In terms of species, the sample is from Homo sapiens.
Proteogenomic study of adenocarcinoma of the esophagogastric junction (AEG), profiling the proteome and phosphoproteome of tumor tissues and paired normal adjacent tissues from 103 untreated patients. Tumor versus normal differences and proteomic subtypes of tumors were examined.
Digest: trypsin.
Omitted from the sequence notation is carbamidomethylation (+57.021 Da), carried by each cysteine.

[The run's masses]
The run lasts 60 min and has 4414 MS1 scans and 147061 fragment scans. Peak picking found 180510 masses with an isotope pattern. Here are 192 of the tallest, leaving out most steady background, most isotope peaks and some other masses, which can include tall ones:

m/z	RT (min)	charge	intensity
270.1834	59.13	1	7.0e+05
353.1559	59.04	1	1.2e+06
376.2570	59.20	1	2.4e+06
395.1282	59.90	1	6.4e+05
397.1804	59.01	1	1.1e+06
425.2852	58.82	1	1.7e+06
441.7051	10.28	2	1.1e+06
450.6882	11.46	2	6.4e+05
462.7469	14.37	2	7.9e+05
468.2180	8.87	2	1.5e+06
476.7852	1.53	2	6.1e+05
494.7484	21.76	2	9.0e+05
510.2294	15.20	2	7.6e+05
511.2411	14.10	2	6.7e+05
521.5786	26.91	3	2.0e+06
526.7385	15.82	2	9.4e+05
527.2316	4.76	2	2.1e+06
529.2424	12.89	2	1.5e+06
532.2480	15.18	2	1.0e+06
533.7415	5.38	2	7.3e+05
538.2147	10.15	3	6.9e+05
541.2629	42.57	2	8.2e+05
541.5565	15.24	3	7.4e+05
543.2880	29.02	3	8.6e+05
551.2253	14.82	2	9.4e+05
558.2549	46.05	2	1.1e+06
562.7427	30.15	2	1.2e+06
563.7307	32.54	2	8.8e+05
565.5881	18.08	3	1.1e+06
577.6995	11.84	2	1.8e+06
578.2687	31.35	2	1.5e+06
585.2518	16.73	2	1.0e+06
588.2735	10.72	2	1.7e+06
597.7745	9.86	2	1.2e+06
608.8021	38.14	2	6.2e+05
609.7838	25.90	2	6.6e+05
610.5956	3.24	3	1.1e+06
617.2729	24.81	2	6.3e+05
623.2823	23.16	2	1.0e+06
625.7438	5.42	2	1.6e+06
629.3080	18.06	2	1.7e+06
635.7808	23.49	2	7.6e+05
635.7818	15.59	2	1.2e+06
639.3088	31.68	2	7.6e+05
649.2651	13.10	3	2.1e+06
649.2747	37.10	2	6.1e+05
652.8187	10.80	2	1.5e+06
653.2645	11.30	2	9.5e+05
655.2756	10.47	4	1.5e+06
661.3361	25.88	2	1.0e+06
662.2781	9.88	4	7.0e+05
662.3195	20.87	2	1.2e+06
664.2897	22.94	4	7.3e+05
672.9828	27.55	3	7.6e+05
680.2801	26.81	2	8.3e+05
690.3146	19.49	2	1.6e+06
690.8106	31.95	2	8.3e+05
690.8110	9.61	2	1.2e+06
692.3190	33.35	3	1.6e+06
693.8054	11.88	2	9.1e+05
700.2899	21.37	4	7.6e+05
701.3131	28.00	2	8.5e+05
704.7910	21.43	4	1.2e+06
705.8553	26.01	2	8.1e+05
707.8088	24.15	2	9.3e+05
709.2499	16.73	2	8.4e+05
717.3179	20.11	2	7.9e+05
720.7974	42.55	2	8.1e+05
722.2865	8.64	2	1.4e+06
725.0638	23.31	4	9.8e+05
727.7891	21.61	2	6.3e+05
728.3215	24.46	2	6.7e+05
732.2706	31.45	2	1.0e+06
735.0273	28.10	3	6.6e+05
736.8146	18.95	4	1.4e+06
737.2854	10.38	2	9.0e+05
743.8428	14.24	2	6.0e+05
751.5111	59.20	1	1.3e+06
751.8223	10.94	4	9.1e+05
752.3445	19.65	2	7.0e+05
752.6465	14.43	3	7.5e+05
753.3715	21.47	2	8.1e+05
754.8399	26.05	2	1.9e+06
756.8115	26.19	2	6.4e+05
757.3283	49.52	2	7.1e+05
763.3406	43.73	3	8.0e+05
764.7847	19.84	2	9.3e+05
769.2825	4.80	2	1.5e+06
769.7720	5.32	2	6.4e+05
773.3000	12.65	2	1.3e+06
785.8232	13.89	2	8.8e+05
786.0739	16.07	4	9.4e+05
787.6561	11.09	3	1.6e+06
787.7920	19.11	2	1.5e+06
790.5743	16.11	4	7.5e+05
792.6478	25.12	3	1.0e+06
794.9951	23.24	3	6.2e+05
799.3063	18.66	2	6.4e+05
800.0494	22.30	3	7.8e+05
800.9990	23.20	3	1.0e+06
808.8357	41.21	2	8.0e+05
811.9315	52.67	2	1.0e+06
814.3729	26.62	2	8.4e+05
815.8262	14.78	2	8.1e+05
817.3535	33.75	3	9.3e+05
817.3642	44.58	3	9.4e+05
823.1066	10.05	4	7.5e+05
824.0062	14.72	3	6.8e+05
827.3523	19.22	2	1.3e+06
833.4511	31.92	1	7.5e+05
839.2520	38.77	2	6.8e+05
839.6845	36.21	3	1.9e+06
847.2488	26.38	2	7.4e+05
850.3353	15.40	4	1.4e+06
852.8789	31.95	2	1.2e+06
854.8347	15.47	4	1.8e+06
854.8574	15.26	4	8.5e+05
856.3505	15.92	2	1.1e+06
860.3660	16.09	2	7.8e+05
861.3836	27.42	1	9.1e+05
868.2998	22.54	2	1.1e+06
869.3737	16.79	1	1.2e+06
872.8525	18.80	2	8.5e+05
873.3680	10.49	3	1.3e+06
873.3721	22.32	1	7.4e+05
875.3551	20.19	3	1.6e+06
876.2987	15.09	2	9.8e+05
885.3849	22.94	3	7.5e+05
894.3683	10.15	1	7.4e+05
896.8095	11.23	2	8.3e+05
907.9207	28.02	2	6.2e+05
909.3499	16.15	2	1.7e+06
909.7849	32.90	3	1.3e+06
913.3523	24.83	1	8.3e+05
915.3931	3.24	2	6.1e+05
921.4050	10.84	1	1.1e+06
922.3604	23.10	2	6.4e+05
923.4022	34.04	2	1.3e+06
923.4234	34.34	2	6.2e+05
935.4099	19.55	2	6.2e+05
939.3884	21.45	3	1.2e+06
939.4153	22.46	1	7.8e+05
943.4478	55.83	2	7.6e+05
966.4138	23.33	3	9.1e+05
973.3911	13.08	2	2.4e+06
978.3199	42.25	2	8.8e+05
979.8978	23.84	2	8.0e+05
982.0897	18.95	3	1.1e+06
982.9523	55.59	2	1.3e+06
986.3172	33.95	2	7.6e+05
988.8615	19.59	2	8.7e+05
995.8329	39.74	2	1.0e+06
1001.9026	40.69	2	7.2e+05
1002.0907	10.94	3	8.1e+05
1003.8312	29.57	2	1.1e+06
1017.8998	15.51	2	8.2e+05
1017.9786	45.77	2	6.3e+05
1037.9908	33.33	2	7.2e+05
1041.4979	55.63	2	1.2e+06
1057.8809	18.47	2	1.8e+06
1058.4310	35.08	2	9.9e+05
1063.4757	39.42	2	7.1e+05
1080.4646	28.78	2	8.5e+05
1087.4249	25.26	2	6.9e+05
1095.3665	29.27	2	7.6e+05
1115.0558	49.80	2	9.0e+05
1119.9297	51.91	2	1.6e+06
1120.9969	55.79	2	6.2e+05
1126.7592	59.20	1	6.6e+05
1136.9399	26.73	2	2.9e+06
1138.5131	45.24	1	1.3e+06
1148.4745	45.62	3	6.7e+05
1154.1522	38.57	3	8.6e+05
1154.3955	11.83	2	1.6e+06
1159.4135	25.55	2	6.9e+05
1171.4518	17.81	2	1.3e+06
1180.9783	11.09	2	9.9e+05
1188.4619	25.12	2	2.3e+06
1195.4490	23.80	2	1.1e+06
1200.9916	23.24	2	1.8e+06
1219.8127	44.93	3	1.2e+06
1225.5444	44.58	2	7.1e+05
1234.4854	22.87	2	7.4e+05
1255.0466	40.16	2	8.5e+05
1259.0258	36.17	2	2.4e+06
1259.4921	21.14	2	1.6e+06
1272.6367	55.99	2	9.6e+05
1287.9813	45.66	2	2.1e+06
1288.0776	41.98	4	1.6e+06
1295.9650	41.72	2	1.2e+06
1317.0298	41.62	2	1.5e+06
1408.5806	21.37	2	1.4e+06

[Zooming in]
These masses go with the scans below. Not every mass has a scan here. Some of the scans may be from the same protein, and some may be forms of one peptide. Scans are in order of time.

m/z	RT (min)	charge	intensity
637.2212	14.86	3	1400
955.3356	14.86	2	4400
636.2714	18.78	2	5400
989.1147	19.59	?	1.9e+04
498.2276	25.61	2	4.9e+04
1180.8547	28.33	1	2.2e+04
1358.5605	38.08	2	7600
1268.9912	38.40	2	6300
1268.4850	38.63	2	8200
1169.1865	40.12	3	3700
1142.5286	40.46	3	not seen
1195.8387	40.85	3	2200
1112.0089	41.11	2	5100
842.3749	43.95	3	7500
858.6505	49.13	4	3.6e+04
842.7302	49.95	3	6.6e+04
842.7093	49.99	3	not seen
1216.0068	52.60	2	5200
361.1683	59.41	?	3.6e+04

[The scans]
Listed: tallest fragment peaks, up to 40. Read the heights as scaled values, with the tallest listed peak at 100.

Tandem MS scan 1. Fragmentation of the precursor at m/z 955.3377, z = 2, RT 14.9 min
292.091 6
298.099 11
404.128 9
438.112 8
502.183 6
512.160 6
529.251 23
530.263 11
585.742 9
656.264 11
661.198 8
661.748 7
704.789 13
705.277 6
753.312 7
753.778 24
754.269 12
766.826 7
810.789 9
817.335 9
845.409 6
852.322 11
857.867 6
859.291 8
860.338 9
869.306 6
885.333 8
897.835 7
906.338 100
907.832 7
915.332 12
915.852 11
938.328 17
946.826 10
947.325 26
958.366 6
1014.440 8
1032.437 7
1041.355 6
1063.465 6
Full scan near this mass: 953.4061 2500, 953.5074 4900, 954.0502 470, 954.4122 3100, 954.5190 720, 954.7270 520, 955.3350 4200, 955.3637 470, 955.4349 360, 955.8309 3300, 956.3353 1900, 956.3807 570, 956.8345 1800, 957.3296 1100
Peak labels: 529.251 y4, 817.335 y6, 1041.355 y8, 753.778 y12(2+), 810.789 y13(2+), 404.128 b3, 661.198 b5, 869.306 b7, 1014.440 y9-98, 656.264 y11-98(2+), 704.789 y12-98(2+), 906.338 precursor-98(2+), 946.826 precursor-17(2+)
Candidate: CENPCHAGS(+79.97)CQPCPR
ID confidence: secure
Alternative assignments: -
Source protein: NF-X1-type zinc finger protein NFXL1 (NFXL1, Q6ZNB6)

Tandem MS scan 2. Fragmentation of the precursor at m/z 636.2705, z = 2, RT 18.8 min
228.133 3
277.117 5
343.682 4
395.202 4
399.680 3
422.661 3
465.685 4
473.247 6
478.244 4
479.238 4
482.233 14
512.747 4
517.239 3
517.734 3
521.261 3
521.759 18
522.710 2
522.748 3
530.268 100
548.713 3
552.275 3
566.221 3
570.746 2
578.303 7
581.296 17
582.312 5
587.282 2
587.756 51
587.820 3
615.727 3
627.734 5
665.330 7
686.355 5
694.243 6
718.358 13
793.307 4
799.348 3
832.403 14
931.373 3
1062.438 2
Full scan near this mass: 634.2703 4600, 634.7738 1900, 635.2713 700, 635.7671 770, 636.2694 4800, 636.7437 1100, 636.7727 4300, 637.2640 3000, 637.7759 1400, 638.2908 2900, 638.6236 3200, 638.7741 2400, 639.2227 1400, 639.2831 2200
Peak labels: -
Candidate: unknown

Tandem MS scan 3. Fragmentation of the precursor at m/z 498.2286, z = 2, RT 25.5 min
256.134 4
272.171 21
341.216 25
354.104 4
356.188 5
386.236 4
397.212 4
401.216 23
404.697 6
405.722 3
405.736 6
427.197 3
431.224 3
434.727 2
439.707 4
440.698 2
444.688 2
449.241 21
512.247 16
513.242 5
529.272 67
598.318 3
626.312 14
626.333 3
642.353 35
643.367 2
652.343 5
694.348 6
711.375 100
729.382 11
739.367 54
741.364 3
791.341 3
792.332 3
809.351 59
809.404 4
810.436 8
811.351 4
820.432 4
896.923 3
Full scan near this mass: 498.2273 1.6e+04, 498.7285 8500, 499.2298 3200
Peak labels: 272.171 y2, 401.216 y3, 529.272 y4, 642.353 y5, 809.351 y6, 354.104 b3, 512.247 y4-17, 711.375 y6-98, 791.341 y6-18, 792.332 y6-17, 356.188 y6-98(2+), 810.436 y7-98, 405.722 y7-98(2+), 626.312 b6-98, 449.241 precursor-98(2+)
Candidate: SVS(+79.97)LQEPR
ID confidence: secure
Alternative assignments: -
Source protein: Inactive rhomboid protein 2 (RHBDF2, Q6PJF5)

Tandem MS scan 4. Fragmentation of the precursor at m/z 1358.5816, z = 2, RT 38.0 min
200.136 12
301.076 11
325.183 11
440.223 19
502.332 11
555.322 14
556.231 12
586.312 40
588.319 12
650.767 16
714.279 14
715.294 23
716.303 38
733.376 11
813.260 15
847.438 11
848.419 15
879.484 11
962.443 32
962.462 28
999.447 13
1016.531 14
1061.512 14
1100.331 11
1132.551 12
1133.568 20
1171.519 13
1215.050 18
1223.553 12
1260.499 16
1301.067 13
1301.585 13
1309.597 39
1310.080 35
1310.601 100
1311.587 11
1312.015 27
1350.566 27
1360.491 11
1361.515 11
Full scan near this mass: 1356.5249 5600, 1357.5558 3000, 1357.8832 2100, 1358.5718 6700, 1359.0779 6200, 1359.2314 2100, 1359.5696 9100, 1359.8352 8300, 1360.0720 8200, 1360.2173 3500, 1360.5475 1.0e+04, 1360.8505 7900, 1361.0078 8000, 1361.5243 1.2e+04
Peak labels: 586.312 y5, 733.376 y6, 847.438 y7, 962.462 y8, 1061.512 y9, 1132.551 y10, 813.260 b7, 715.294 b7-98, 650.767 b13-98(2+), 1309.597 precursor-98(2+), 325.183 internal PQV
Candidate: S(+79.97)SAEDRSPENTGSSVAVDNFPQVDK
ID confidence: uncertain
Alternative assignments: SSAEDRS(+79.97)PENTGSSVAVDNFPQVDK [outside chance]; SS(+79.97)AEDRSPENTGSSVAVDNFPQVDK [outside chance]
Same sequence; the site is what is uncertain.
Source protein: Coiled-coil domain-containing protein 186 (CCDC186, Q7Z3E2)

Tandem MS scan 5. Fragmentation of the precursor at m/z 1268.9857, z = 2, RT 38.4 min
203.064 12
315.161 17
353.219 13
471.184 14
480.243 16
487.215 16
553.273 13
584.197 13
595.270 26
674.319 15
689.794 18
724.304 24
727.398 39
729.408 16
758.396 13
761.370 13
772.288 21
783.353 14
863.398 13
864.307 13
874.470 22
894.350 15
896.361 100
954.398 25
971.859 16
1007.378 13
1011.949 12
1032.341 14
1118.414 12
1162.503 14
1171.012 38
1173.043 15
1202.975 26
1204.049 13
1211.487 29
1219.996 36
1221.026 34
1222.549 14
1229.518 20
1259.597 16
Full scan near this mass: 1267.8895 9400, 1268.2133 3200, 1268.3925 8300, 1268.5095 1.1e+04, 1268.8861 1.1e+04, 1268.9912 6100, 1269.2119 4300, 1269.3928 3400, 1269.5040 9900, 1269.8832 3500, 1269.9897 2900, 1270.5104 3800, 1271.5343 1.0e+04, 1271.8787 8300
Peak labels: 480.243 y4, 595.270 y5, 724.304 y6, 896.361 y8, 727.398 b6, 874.470 b7, 315.161 y3-18
Candidate: KLVEEQFS(+79.97)SSS(+79.97)EEGDEDFEGK as its M+1 isotope
ID confidence: outside chance
Alternative assignments: KLVEEQFS(+79.97)S(+79.97)SSEEGDEDFEGK as its M+1 isotope [outside chance]; KLVEEQFS(+79.97)SS(+79.97)SEEGDEDFEGK as its M+1 isotope [outside chance]; KLVEEQFSS(+79.97)S(+79.97)SEEGDEDFEGK as its M+1 isotope [outside chance]
Same sequence; the site is what is uncertain.
Source protein: NF-X1-type zinc finger protein NFXL1 (NFXL1, Q6ZNB6), if the peptide is right

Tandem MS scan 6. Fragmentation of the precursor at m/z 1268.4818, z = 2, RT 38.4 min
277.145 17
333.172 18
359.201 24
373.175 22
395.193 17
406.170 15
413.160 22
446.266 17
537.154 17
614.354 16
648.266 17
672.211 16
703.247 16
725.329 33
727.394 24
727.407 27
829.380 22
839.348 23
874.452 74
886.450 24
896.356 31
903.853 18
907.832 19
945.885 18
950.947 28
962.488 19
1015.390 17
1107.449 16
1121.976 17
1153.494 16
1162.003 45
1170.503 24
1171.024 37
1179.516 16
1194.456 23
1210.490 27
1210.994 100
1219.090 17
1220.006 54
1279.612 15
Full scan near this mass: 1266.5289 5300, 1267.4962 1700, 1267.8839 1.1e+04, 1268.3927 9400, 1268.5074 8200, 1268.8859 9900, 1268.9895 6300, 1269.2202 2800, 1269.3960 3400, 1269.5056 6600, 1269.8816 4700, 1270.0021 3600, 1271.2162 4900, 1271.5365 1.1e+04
Peak labels: 333.172 y3, 839.348 y7, 896.356 y8, 727.394 b6, 874.452 b7
Candidate: KLVEEQFSS(+79.97)SS(+79.97)EEGDEDFEGK
ID confidence: outside chance
Alternative assignments: KLVEEQFSS(+79.97)S(+79.97)SEEGDEDFEGK [outside chance]; KLVEEQFS(+79.97)SSS(+79.97)EEGDEDFEGK [outside chance]; KLVEEQFS(+79.97)S(+79.97)SSEEGDEDFEGK [outside chance]
Same sequence; the site is what is uncertain.
Source protein: NF-X1-type zinc finger protein NFXL1 (NFXL1, Q6ZNB6), if the peptide is right

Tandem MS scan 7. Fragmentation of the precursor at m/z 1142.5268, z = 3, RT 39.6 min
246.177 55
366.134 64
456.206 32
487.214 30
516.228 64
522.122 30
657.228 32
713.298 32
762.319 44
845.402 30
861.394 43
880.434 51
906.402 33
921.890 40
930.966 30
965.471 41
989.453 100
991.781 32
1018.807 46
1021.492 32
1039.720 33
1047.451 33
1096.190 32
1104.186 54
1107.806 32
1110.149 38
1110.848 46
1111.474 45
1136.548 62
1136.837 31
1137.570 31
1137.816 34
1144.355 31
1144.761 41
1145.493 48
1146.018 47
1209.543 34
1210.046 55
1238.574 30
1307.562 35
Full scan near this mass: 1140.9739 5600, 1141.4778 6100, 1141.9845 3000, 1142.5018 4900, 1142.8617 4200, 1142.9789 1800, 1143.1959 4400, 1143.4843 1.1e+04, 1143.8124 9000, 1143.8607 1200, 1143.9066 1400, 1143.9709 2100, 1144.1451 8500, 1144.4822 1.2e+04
Peak labels: 845.402 y9, 861.394 y17(2+), 1145.493 y23(2+), 1209.543 y24(2+), 516.228 b5, 880.434 b9, 1136.548 b11, 487.214 y5-18, 1136.837 precursor-17(3+), 456.206 internal PVGSD, 1210.046 y24(2+)+i
Candidate: VEEASPPAVQQPTDPASPTVATT(+79.97)PEPVGSDAGDK
ID confidence: outside chance
Alternative assignments: VEEASPPAVQQPTDPASPTVAT(+79.97)TPEPVGSDAGDK [outside chance]; VEEASPPAVQQPTDPAS(+79.97)PTVATTPEPVGSDAGDK [outside chance]
Same sequence; the site is what is uncertain.
Source protein: DNA (cytosine-5)-methyltransferase 3A (DNMT3A, Q9Y6K1), if the peptide is right

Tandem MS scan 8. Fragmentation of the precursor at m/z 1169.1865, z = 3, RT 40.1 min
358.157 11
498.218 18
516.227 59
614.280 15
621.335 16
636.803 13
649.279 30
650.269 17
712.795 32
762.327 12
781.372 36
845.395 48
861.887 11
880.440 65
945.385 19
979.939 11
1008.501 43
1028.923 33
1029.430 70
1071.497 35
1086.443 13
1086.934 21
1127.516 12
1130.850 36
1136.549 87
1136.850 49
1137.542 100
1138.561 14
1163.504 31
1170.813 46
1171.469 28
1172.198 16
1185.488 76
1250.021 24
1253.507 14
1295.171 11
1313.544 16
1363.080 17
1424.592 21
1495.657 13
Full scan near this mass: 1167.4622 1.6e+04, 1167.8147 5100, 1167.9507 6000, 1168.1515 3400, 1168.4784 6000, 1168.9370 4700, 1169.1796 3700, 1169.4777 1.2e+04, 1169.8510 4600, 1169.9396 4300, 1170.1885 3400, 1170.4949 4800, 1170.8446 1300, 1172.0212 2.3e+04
Peak labels: 649.279 y7, 845.395 y9, 1071.497 y11, 1424.592 y14, 712.795 y14(2+), 762.327 y15(2+), 1028.923 y20(2+), 1086.443 y21(2+), 1185.488 y23(2+), 1313.544 y25(2+), 1363.080 y26(2+), 1495.657 y29(2+), 358.157 b3, 516.227 b5, 781.372 b8, 880.440 b9, 1008.501 b10, 1136.549 b11, 979.939 y20-98(2+), 498.218 b5-18, 1163.504 precursor-17(3+), 621.335 internal PPAVQQ, 1029.430 y20(2+)+i
Candidate: VEEASPPAVQQPTDPAS(+79.97)PTVATT(+79.97)PEPVGSDAGDK
ID confidence: uncertain
Alternative assignments: VEEASPPAVQQPTDPAS(+79.97)PTVAT(+79.97)TPEPVGSDAGDK [outside chance]; VEEASPPAVQQPTDPASPT(+79.97)VATT(+79.97)PEPVGSDAGDK [outside chance]
Same sequence; the site is what is uncertain.
Source protein: DNA (cytosine-5)-methyltransferase 3A (DNMT3A, Q9Y6K1)

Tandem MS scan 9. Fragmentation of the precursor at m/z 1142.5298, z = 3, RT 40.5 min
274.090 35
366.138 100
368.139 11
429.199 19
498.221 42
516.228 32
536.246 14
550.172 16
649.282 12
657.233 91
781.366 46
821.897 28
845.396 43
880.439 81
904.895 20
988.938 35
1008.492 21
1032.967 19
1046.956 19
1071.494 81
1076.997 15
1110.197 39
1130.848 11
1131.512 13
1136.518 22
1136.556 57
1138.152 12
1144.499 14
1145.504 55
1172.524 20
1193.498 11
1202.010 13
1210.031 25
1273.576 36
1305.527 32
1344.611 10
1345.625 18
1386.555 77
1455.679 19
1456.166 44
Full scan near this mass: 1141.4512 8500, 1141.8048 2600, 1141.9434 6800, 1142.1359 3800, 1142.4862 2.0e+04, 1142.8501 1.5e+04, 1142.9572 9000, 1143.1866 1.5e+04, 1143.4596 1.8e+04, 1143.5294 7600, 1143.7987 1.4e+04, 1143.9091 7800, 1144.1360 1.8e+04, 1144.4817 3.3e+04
Peak labels: 649.282 y7, 845.396 y9, 1071.494 y11, 536.246 y11(2+), 1172.524 y12, 1273.576 y13, 1344.611 y14, 904.895 y18(2+), 988.938 y20(2+), 1145.504 y23(2+), 1455.679 y29(2+), 429.199 b4, 516.228 b5, 781.366 b8, 880.439 b9, 1008.492 b10, 1136.556 b11, 498.221 b5-18, 1136.518 precursor-18(3+)
Candidate: VEEASPPAVQQPTDPAS(+79.97)PTVATTPEPVGSDAGDK
ID confidence: favoured
Alternative assignments: VEEASPPAVQQPTDPASPT(+79.97)VATTPEPVGSDAGDK [outside chance]
Same sequence; the site is what is uncertain.
Source protein: DNA (cytosine-5)-methyltransferase 3A (DNMT3A, Q9Y6K1)

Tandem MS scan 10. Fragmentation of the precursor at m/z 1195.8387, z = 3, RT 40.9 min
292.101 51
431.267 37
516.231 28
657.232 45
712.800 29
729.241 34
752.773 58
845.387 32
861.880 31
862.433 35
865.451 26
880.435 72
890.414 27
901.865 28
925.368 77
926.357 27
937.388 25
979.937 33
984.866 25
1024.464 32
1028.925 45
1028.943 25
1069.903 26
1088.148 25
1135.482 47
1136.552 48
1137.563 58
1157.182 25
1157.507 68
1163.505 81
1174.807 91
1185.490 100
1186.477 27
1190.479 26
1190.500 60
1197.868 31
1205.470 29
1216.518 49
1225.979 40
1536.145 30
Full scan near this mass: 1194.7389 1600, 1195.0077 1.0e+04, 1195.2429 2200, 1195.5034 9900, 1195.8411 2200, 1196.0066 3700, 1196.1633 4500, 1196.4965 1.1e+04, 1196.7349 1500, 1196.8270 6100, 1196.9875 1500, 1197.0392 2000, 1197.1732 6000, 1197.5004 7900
Peak labels: 729.241 y7, 925.368 y9, 712.800 y14(2+), 1028.925 y20(2+), 516.231 b5, 880.435 b9, 1136.552 b11, 979.937 y20-98(2+), 862.433 b9-18, 1137.563 b11+i
Candidate: VEEASPPAVQQPT(+79.97)DPAS(+79.97)PTVATTPEPVGS(+79.97)DAGDK
ID confidence: outside chance
Alternative assignments: VEEASPPAVQQPT(+79.97)DPASPTVATT(+79.97)PEPVGS(+79.97)DAGDK [outside chance]; VEEASPPAVQQPT(+79.97)DPASPTVAT(+79.97)TPEPVGS(+79.97)DAGDK [outside chance]; VEEAS(+79.97)PPAVQQPTDPAS(+79.97)PTVATTPEPVGS(+79.97)DAGDK [outside chance]
Same sequence; the site is what is uncertain.
Source protein: DNA (cytosine-5)-methyltransferase 3A (DNMT3A, Q9Y6K1), if the peptide is right

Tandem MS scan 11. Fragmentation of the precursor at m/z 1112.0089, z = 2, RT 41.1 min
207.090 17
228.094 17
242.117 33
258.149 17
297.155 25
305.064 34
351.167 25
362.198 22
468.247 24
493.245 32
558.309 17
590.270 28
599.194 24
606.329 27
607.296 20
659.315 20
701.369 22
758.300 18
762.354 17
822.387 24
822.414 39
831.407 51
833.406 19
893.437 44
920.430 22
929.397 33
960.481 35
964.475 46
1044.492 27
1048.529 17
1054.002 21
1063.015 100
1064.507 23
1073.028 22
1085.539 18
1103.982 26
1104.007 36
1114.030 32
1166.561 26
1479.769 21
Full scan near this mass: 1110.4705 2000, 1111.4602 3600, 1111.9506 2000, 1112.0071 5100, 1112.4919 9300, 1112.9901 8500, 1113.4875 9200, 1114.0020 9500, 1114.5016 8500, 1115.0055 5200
Peak labels: 362.198 y3, 493.245 y4, 606.329 y5, 822.414 y7, 893.437 y8, 964.475 y9, 1166.561 y11, 305.064 b2, 929.397 b9, 258.149 y2-17, 207.090 b2-98, 599.194 b6-18, 831.407 b9-98, 1063.015 precursor-98(2+)
Candidate: HS(+79.97)PAGSQALQTTAASELMSQK
ID confidence: probable
Alternative assignments: -
Source protein: NF-X1-type zinc finger protein NFXL1 (NFXL1, Q6ZNB6)

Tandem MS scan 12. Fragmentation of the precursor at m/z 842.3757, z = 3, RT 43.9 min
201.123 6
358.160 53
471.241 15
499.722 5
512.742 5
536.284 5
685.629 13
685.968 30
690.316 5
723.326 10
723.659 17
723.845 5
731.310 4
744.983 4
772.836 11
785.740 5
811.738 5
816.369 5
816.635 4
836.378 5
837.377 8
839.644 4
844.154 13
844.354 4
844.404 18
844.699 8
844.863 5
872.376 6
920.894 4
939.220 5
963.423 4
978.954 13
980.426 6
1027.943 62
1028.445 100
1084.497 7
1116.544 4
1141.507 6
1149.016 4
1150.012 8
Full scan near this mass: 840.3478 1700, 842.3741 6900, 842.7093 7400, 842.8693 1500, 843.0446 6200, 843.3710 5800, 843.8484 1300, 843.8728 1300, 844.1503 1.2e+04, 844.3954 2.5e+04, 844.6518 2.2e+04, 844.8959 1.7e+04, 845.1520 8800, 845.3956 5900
Peak labels: 1027.943 y18(2+), 1084.497 y19(2+), 723.326 y19(3+), 1149.016 y20(2+), 358.160 b3, 471.241 b4, 978.954 y18-98(2+), 201.123 a2, 836.378 precursor-18(3+), 723.659 y19(3+)+i, 1028.445 y18(2+)+i
Candidate: DLELPSQEAPSFQGTES(+79.97)PKPCK
ID confidence: uncertain
Alternative assignments: -
Source protein: Inactive rhomboid protein 2 (RHBDF2, Q6PJF5), if the peptide is right

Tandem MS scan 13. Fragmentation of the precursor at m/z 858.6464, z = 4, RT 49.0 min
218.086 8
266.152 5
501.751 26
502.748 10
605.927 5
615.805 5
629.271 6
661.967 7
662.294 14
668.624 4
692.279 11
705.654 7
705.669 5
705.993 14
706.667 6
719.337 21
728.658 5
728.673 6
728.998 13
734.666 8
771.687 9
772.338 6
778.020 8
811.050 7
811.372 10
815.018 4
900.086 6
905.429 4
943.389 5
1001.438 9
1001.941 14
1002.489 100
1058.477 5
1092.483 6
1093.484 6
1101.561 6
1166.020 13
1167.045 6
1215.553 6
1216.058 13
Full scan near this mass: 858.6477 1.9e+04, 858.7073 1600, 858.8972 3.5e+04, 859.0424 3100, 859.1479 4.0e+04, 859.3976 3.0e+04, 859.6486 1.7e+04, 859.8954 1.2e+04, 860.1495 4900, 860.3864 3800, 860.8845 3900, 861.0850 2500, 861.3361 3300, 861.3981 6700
Peak labels: -
Candidate: no confident match

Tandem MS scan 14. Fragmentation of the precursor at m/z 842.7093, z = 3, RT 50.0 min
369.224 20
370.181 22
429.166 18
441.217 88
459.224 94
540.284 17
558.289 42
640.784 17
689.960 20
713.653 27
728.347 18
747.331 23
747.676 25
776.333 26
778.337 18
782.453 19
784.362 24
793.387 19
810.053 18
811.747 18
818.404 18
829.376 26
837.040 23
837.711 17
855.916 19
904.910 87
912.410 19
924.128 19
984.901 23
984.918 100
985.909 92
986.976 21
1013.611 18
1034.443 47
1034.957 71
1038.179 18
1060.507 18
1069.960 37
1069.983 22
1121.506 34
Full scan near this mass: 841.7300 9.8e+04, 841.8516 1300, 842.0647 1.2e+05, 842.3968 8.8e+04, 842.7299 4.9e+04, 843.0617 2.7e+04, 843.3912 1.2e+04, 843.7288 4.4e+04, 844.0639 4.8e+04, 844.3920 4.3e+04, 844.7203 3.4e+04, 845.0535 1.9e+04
Peak labels: 369.224 y3, 912.410 y8, 776.333 y14(2+), 904.910 y17(2+), 984.918 y18(2+), 1034.443 y19(2+), 1069.983 y20(2+), 713.653 y20(3+), 747.331 y21(3+), 459.224 b4, 558.289 b5, 855.916 y17-98(2+), 370.181 b3-18, 441.217 b4-18, 540.284 b5-18, 810.053 precursor-98(3+), 837.040 precursor-17(3+)
Candidate: (+42.01)-MLTAVCGSLGSQHTEAPHAS(+79.97)PPR
ID confidence: probable
Alternative assignments: -
Source protein: Transcription factor Sp6 (SP6, Q3SY56)

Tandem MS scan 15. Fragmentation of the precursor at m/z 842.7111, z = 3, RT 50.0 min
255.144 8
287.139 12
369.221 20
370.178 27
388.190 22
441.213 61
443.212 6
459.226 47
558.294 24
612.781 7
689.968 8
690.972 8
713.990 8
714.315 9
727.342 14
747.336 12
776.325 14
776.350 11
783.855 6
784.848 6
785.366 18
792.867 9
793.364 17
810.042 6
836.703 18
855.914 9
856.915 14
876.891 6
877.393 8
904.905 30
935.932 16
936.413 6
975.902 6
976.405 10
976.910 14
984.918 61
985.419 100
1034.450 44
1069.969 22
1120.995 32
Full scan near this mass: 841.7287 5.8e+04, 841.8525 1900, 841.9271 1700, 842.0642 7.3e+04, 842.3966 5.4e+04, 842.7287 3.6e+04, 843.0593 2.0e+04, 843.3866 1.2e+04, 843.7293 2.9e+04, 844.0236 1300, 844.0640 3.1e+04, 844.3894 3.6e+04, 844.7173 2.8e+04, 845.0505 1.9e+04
The same precursor as scan 14 and at about the same time. Shared peaks include that scan's b4, b5, y3, y17(2+), y18(2+), y19(2+), y20(2+) and y21(3+).
Peak labels: 369.221 y3, 904.905 y17(2+), 984.918 y18(2+), 1034.450 y19(2+), 1069.969 y20(2+), 747.336 y21(3+), 287.139 b2, 388.190 b3, 459.226 b4, 558.294 b5, 255.144 y2-17, 727.342 y14-98(2+), 855.914 y17-98(2+), 935.932 y18-98(2+), 975.902 y18-18(2+), 976.405 y18-17(2+), 370.178 b3-18, 441.213 b4-18, 810.042 precursor-98(3+), 836.703 precursor-18(3+), 976.910 y18-17(2+)+i, 985.419 y18(2+)+i
Candidate: (+42.01)-MLTAVCGSLGSQHTEAPHAS(+79.97)PPR
ID confidence: favoured
Alternative assignments: (+42.01)-MLTAVCGSLGSQHT(+79.97)EAPHASPPR [outside chance]; (+42.01)-MLTAVCGSLGS(+79.97)QHTEAPHASPPR [outside chance]
Same sequence; the site is what is uncertain.
Source protein: Transcription factor Sp6 (SP6, Q3SY56)

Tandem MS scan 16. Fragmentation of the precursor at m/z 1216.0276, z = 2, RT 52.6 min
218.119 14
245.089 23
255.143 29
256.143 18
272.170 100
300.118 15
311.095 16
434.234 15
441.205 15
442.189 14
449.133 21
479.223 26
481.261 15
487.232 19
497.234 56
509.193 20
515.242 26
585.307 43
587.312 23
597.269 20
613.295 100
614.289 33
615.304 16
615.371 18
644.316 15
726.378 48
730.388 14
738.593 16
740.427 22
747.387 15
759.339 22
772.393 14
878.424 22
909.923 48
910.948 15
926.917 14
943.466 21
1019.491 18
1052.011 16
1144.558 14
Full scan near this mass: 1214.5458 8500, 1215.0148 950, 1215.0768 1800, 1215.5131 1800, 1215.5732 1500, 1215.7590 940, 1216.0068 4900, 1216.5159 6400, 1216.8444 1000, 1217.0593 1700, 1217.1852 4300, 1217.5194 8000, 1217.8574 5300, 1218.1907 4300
Peak labels: 272.170 y2, 613.295 y5, 726.378 y6, 909.923 y16(2+), 255.143 y2-17, 515.242 b6-98, 759.339 b8-98, 943.466 b10-98, 585.307 internal PM(+15.99)LAGV
Candidate: LSSSGT(+79.97)PM(+15.99)LAGVSEYELPEDPR
ID confidence: outside chance
Alternative assignments: LSSSGTPM(+15.99)LAGVS(+79.97)EYELPEDPR [outside chance]; LSSS(+79.97)GTPM(+15.99)LAGVSEYELPEDPR [outside chance]; LS(+79.97)SSGTPM(+15.99)LAGVSEYELPEDPR [outside chance]
Same sequence; the site is what is uncertain.
Source protein: Fibroblast growth factor receptor 1 (FGFR1, P11362), if the peptide is right

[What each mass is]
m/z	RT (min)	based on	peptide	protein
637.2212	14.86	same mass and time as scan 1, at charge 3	CENPCHAGS(+79.97)CQPCPR	NFXL1
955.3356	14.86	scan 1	CENPCHAGS(+79.97)CQPCPR	NFXL1
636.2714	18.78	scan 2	not assigned	-
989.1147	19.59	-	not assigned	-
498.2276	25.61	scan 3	SVS(+79.97)LQEPR	RHBDF2
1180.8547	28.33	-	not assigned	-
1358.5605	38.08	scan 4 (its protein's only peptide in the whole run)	S(+79.97)SAEDRSPENTGSSVAVDNFPQVDK (site uncertain)	CCDC186 (rests on one peptide)
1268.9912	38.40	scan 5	KLVEEQFS(+79.97)SSS(+79.97)EEGDEDFEGK as its M+1 isotope (only a guess)	NFXL1, if the peptide is right
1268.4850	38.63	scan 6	KLVEEQFSS(+79.97)SS(+79.97)EEGDEDFEGK (only a guess)	NFXL1, if the peptide is right
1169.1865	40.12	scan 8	VEEASPPAVQQPTDPAS(+79.97)PTVATT(+79.97)PEPVGSDAGDK (site uncertain)	DNMT3A
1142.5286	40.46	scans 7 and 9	VEEASPPAVQQPTDPAS(+79.97)PTVATTPEPVGSDAGDK (site uncertain)	DNMT3A
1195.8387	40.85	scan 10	VEEASPPAVQQPT(+79.97)DPAS(+79.97)PTVATTPEPVGS(+79.97)DAGDK (only a guess)	DNMT3A, if the peptide is right
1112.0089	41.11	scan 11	HS(+79.97)PAGSQALQTTAASELMSQK	NFXL1
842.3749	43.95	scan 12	DLELPSQEAPSFQGTES(+79.97)PKPCK (uncertain)	RHBDF2, if the peptide is right
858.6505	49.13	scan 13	not assigned	-
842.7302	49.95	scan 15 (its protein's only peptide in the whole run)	(+42.01)-MLTAVCGSLGSQHTEAPHAS(+79.97)PPR (site uncertain)	SP6 (rests on one peptide)
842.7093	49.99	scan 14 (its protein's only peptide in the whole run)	(+42.01)-MLTAVCGSLGSQHTEAPHAS(+79.97)PPR	SP6 (rests on one peptide)
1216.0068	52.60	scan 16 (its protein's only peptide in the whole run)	LSSSGT(+79.97)PM(+15.99)LAGVSEYELPEDPR (only a guess)	FGFR1, if the peptide is right (rests on one peptide)
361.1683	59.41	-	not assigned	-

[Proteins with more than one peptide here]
- Scans 1 and 11: 2 peptides of NF-X1-type zinc finger protein NFXL1 (NFXL1, Q6ZNB6). These scans cover residues 64-84 and 323-337 of its 911 residues. Scans 5 and 6 may belong here too.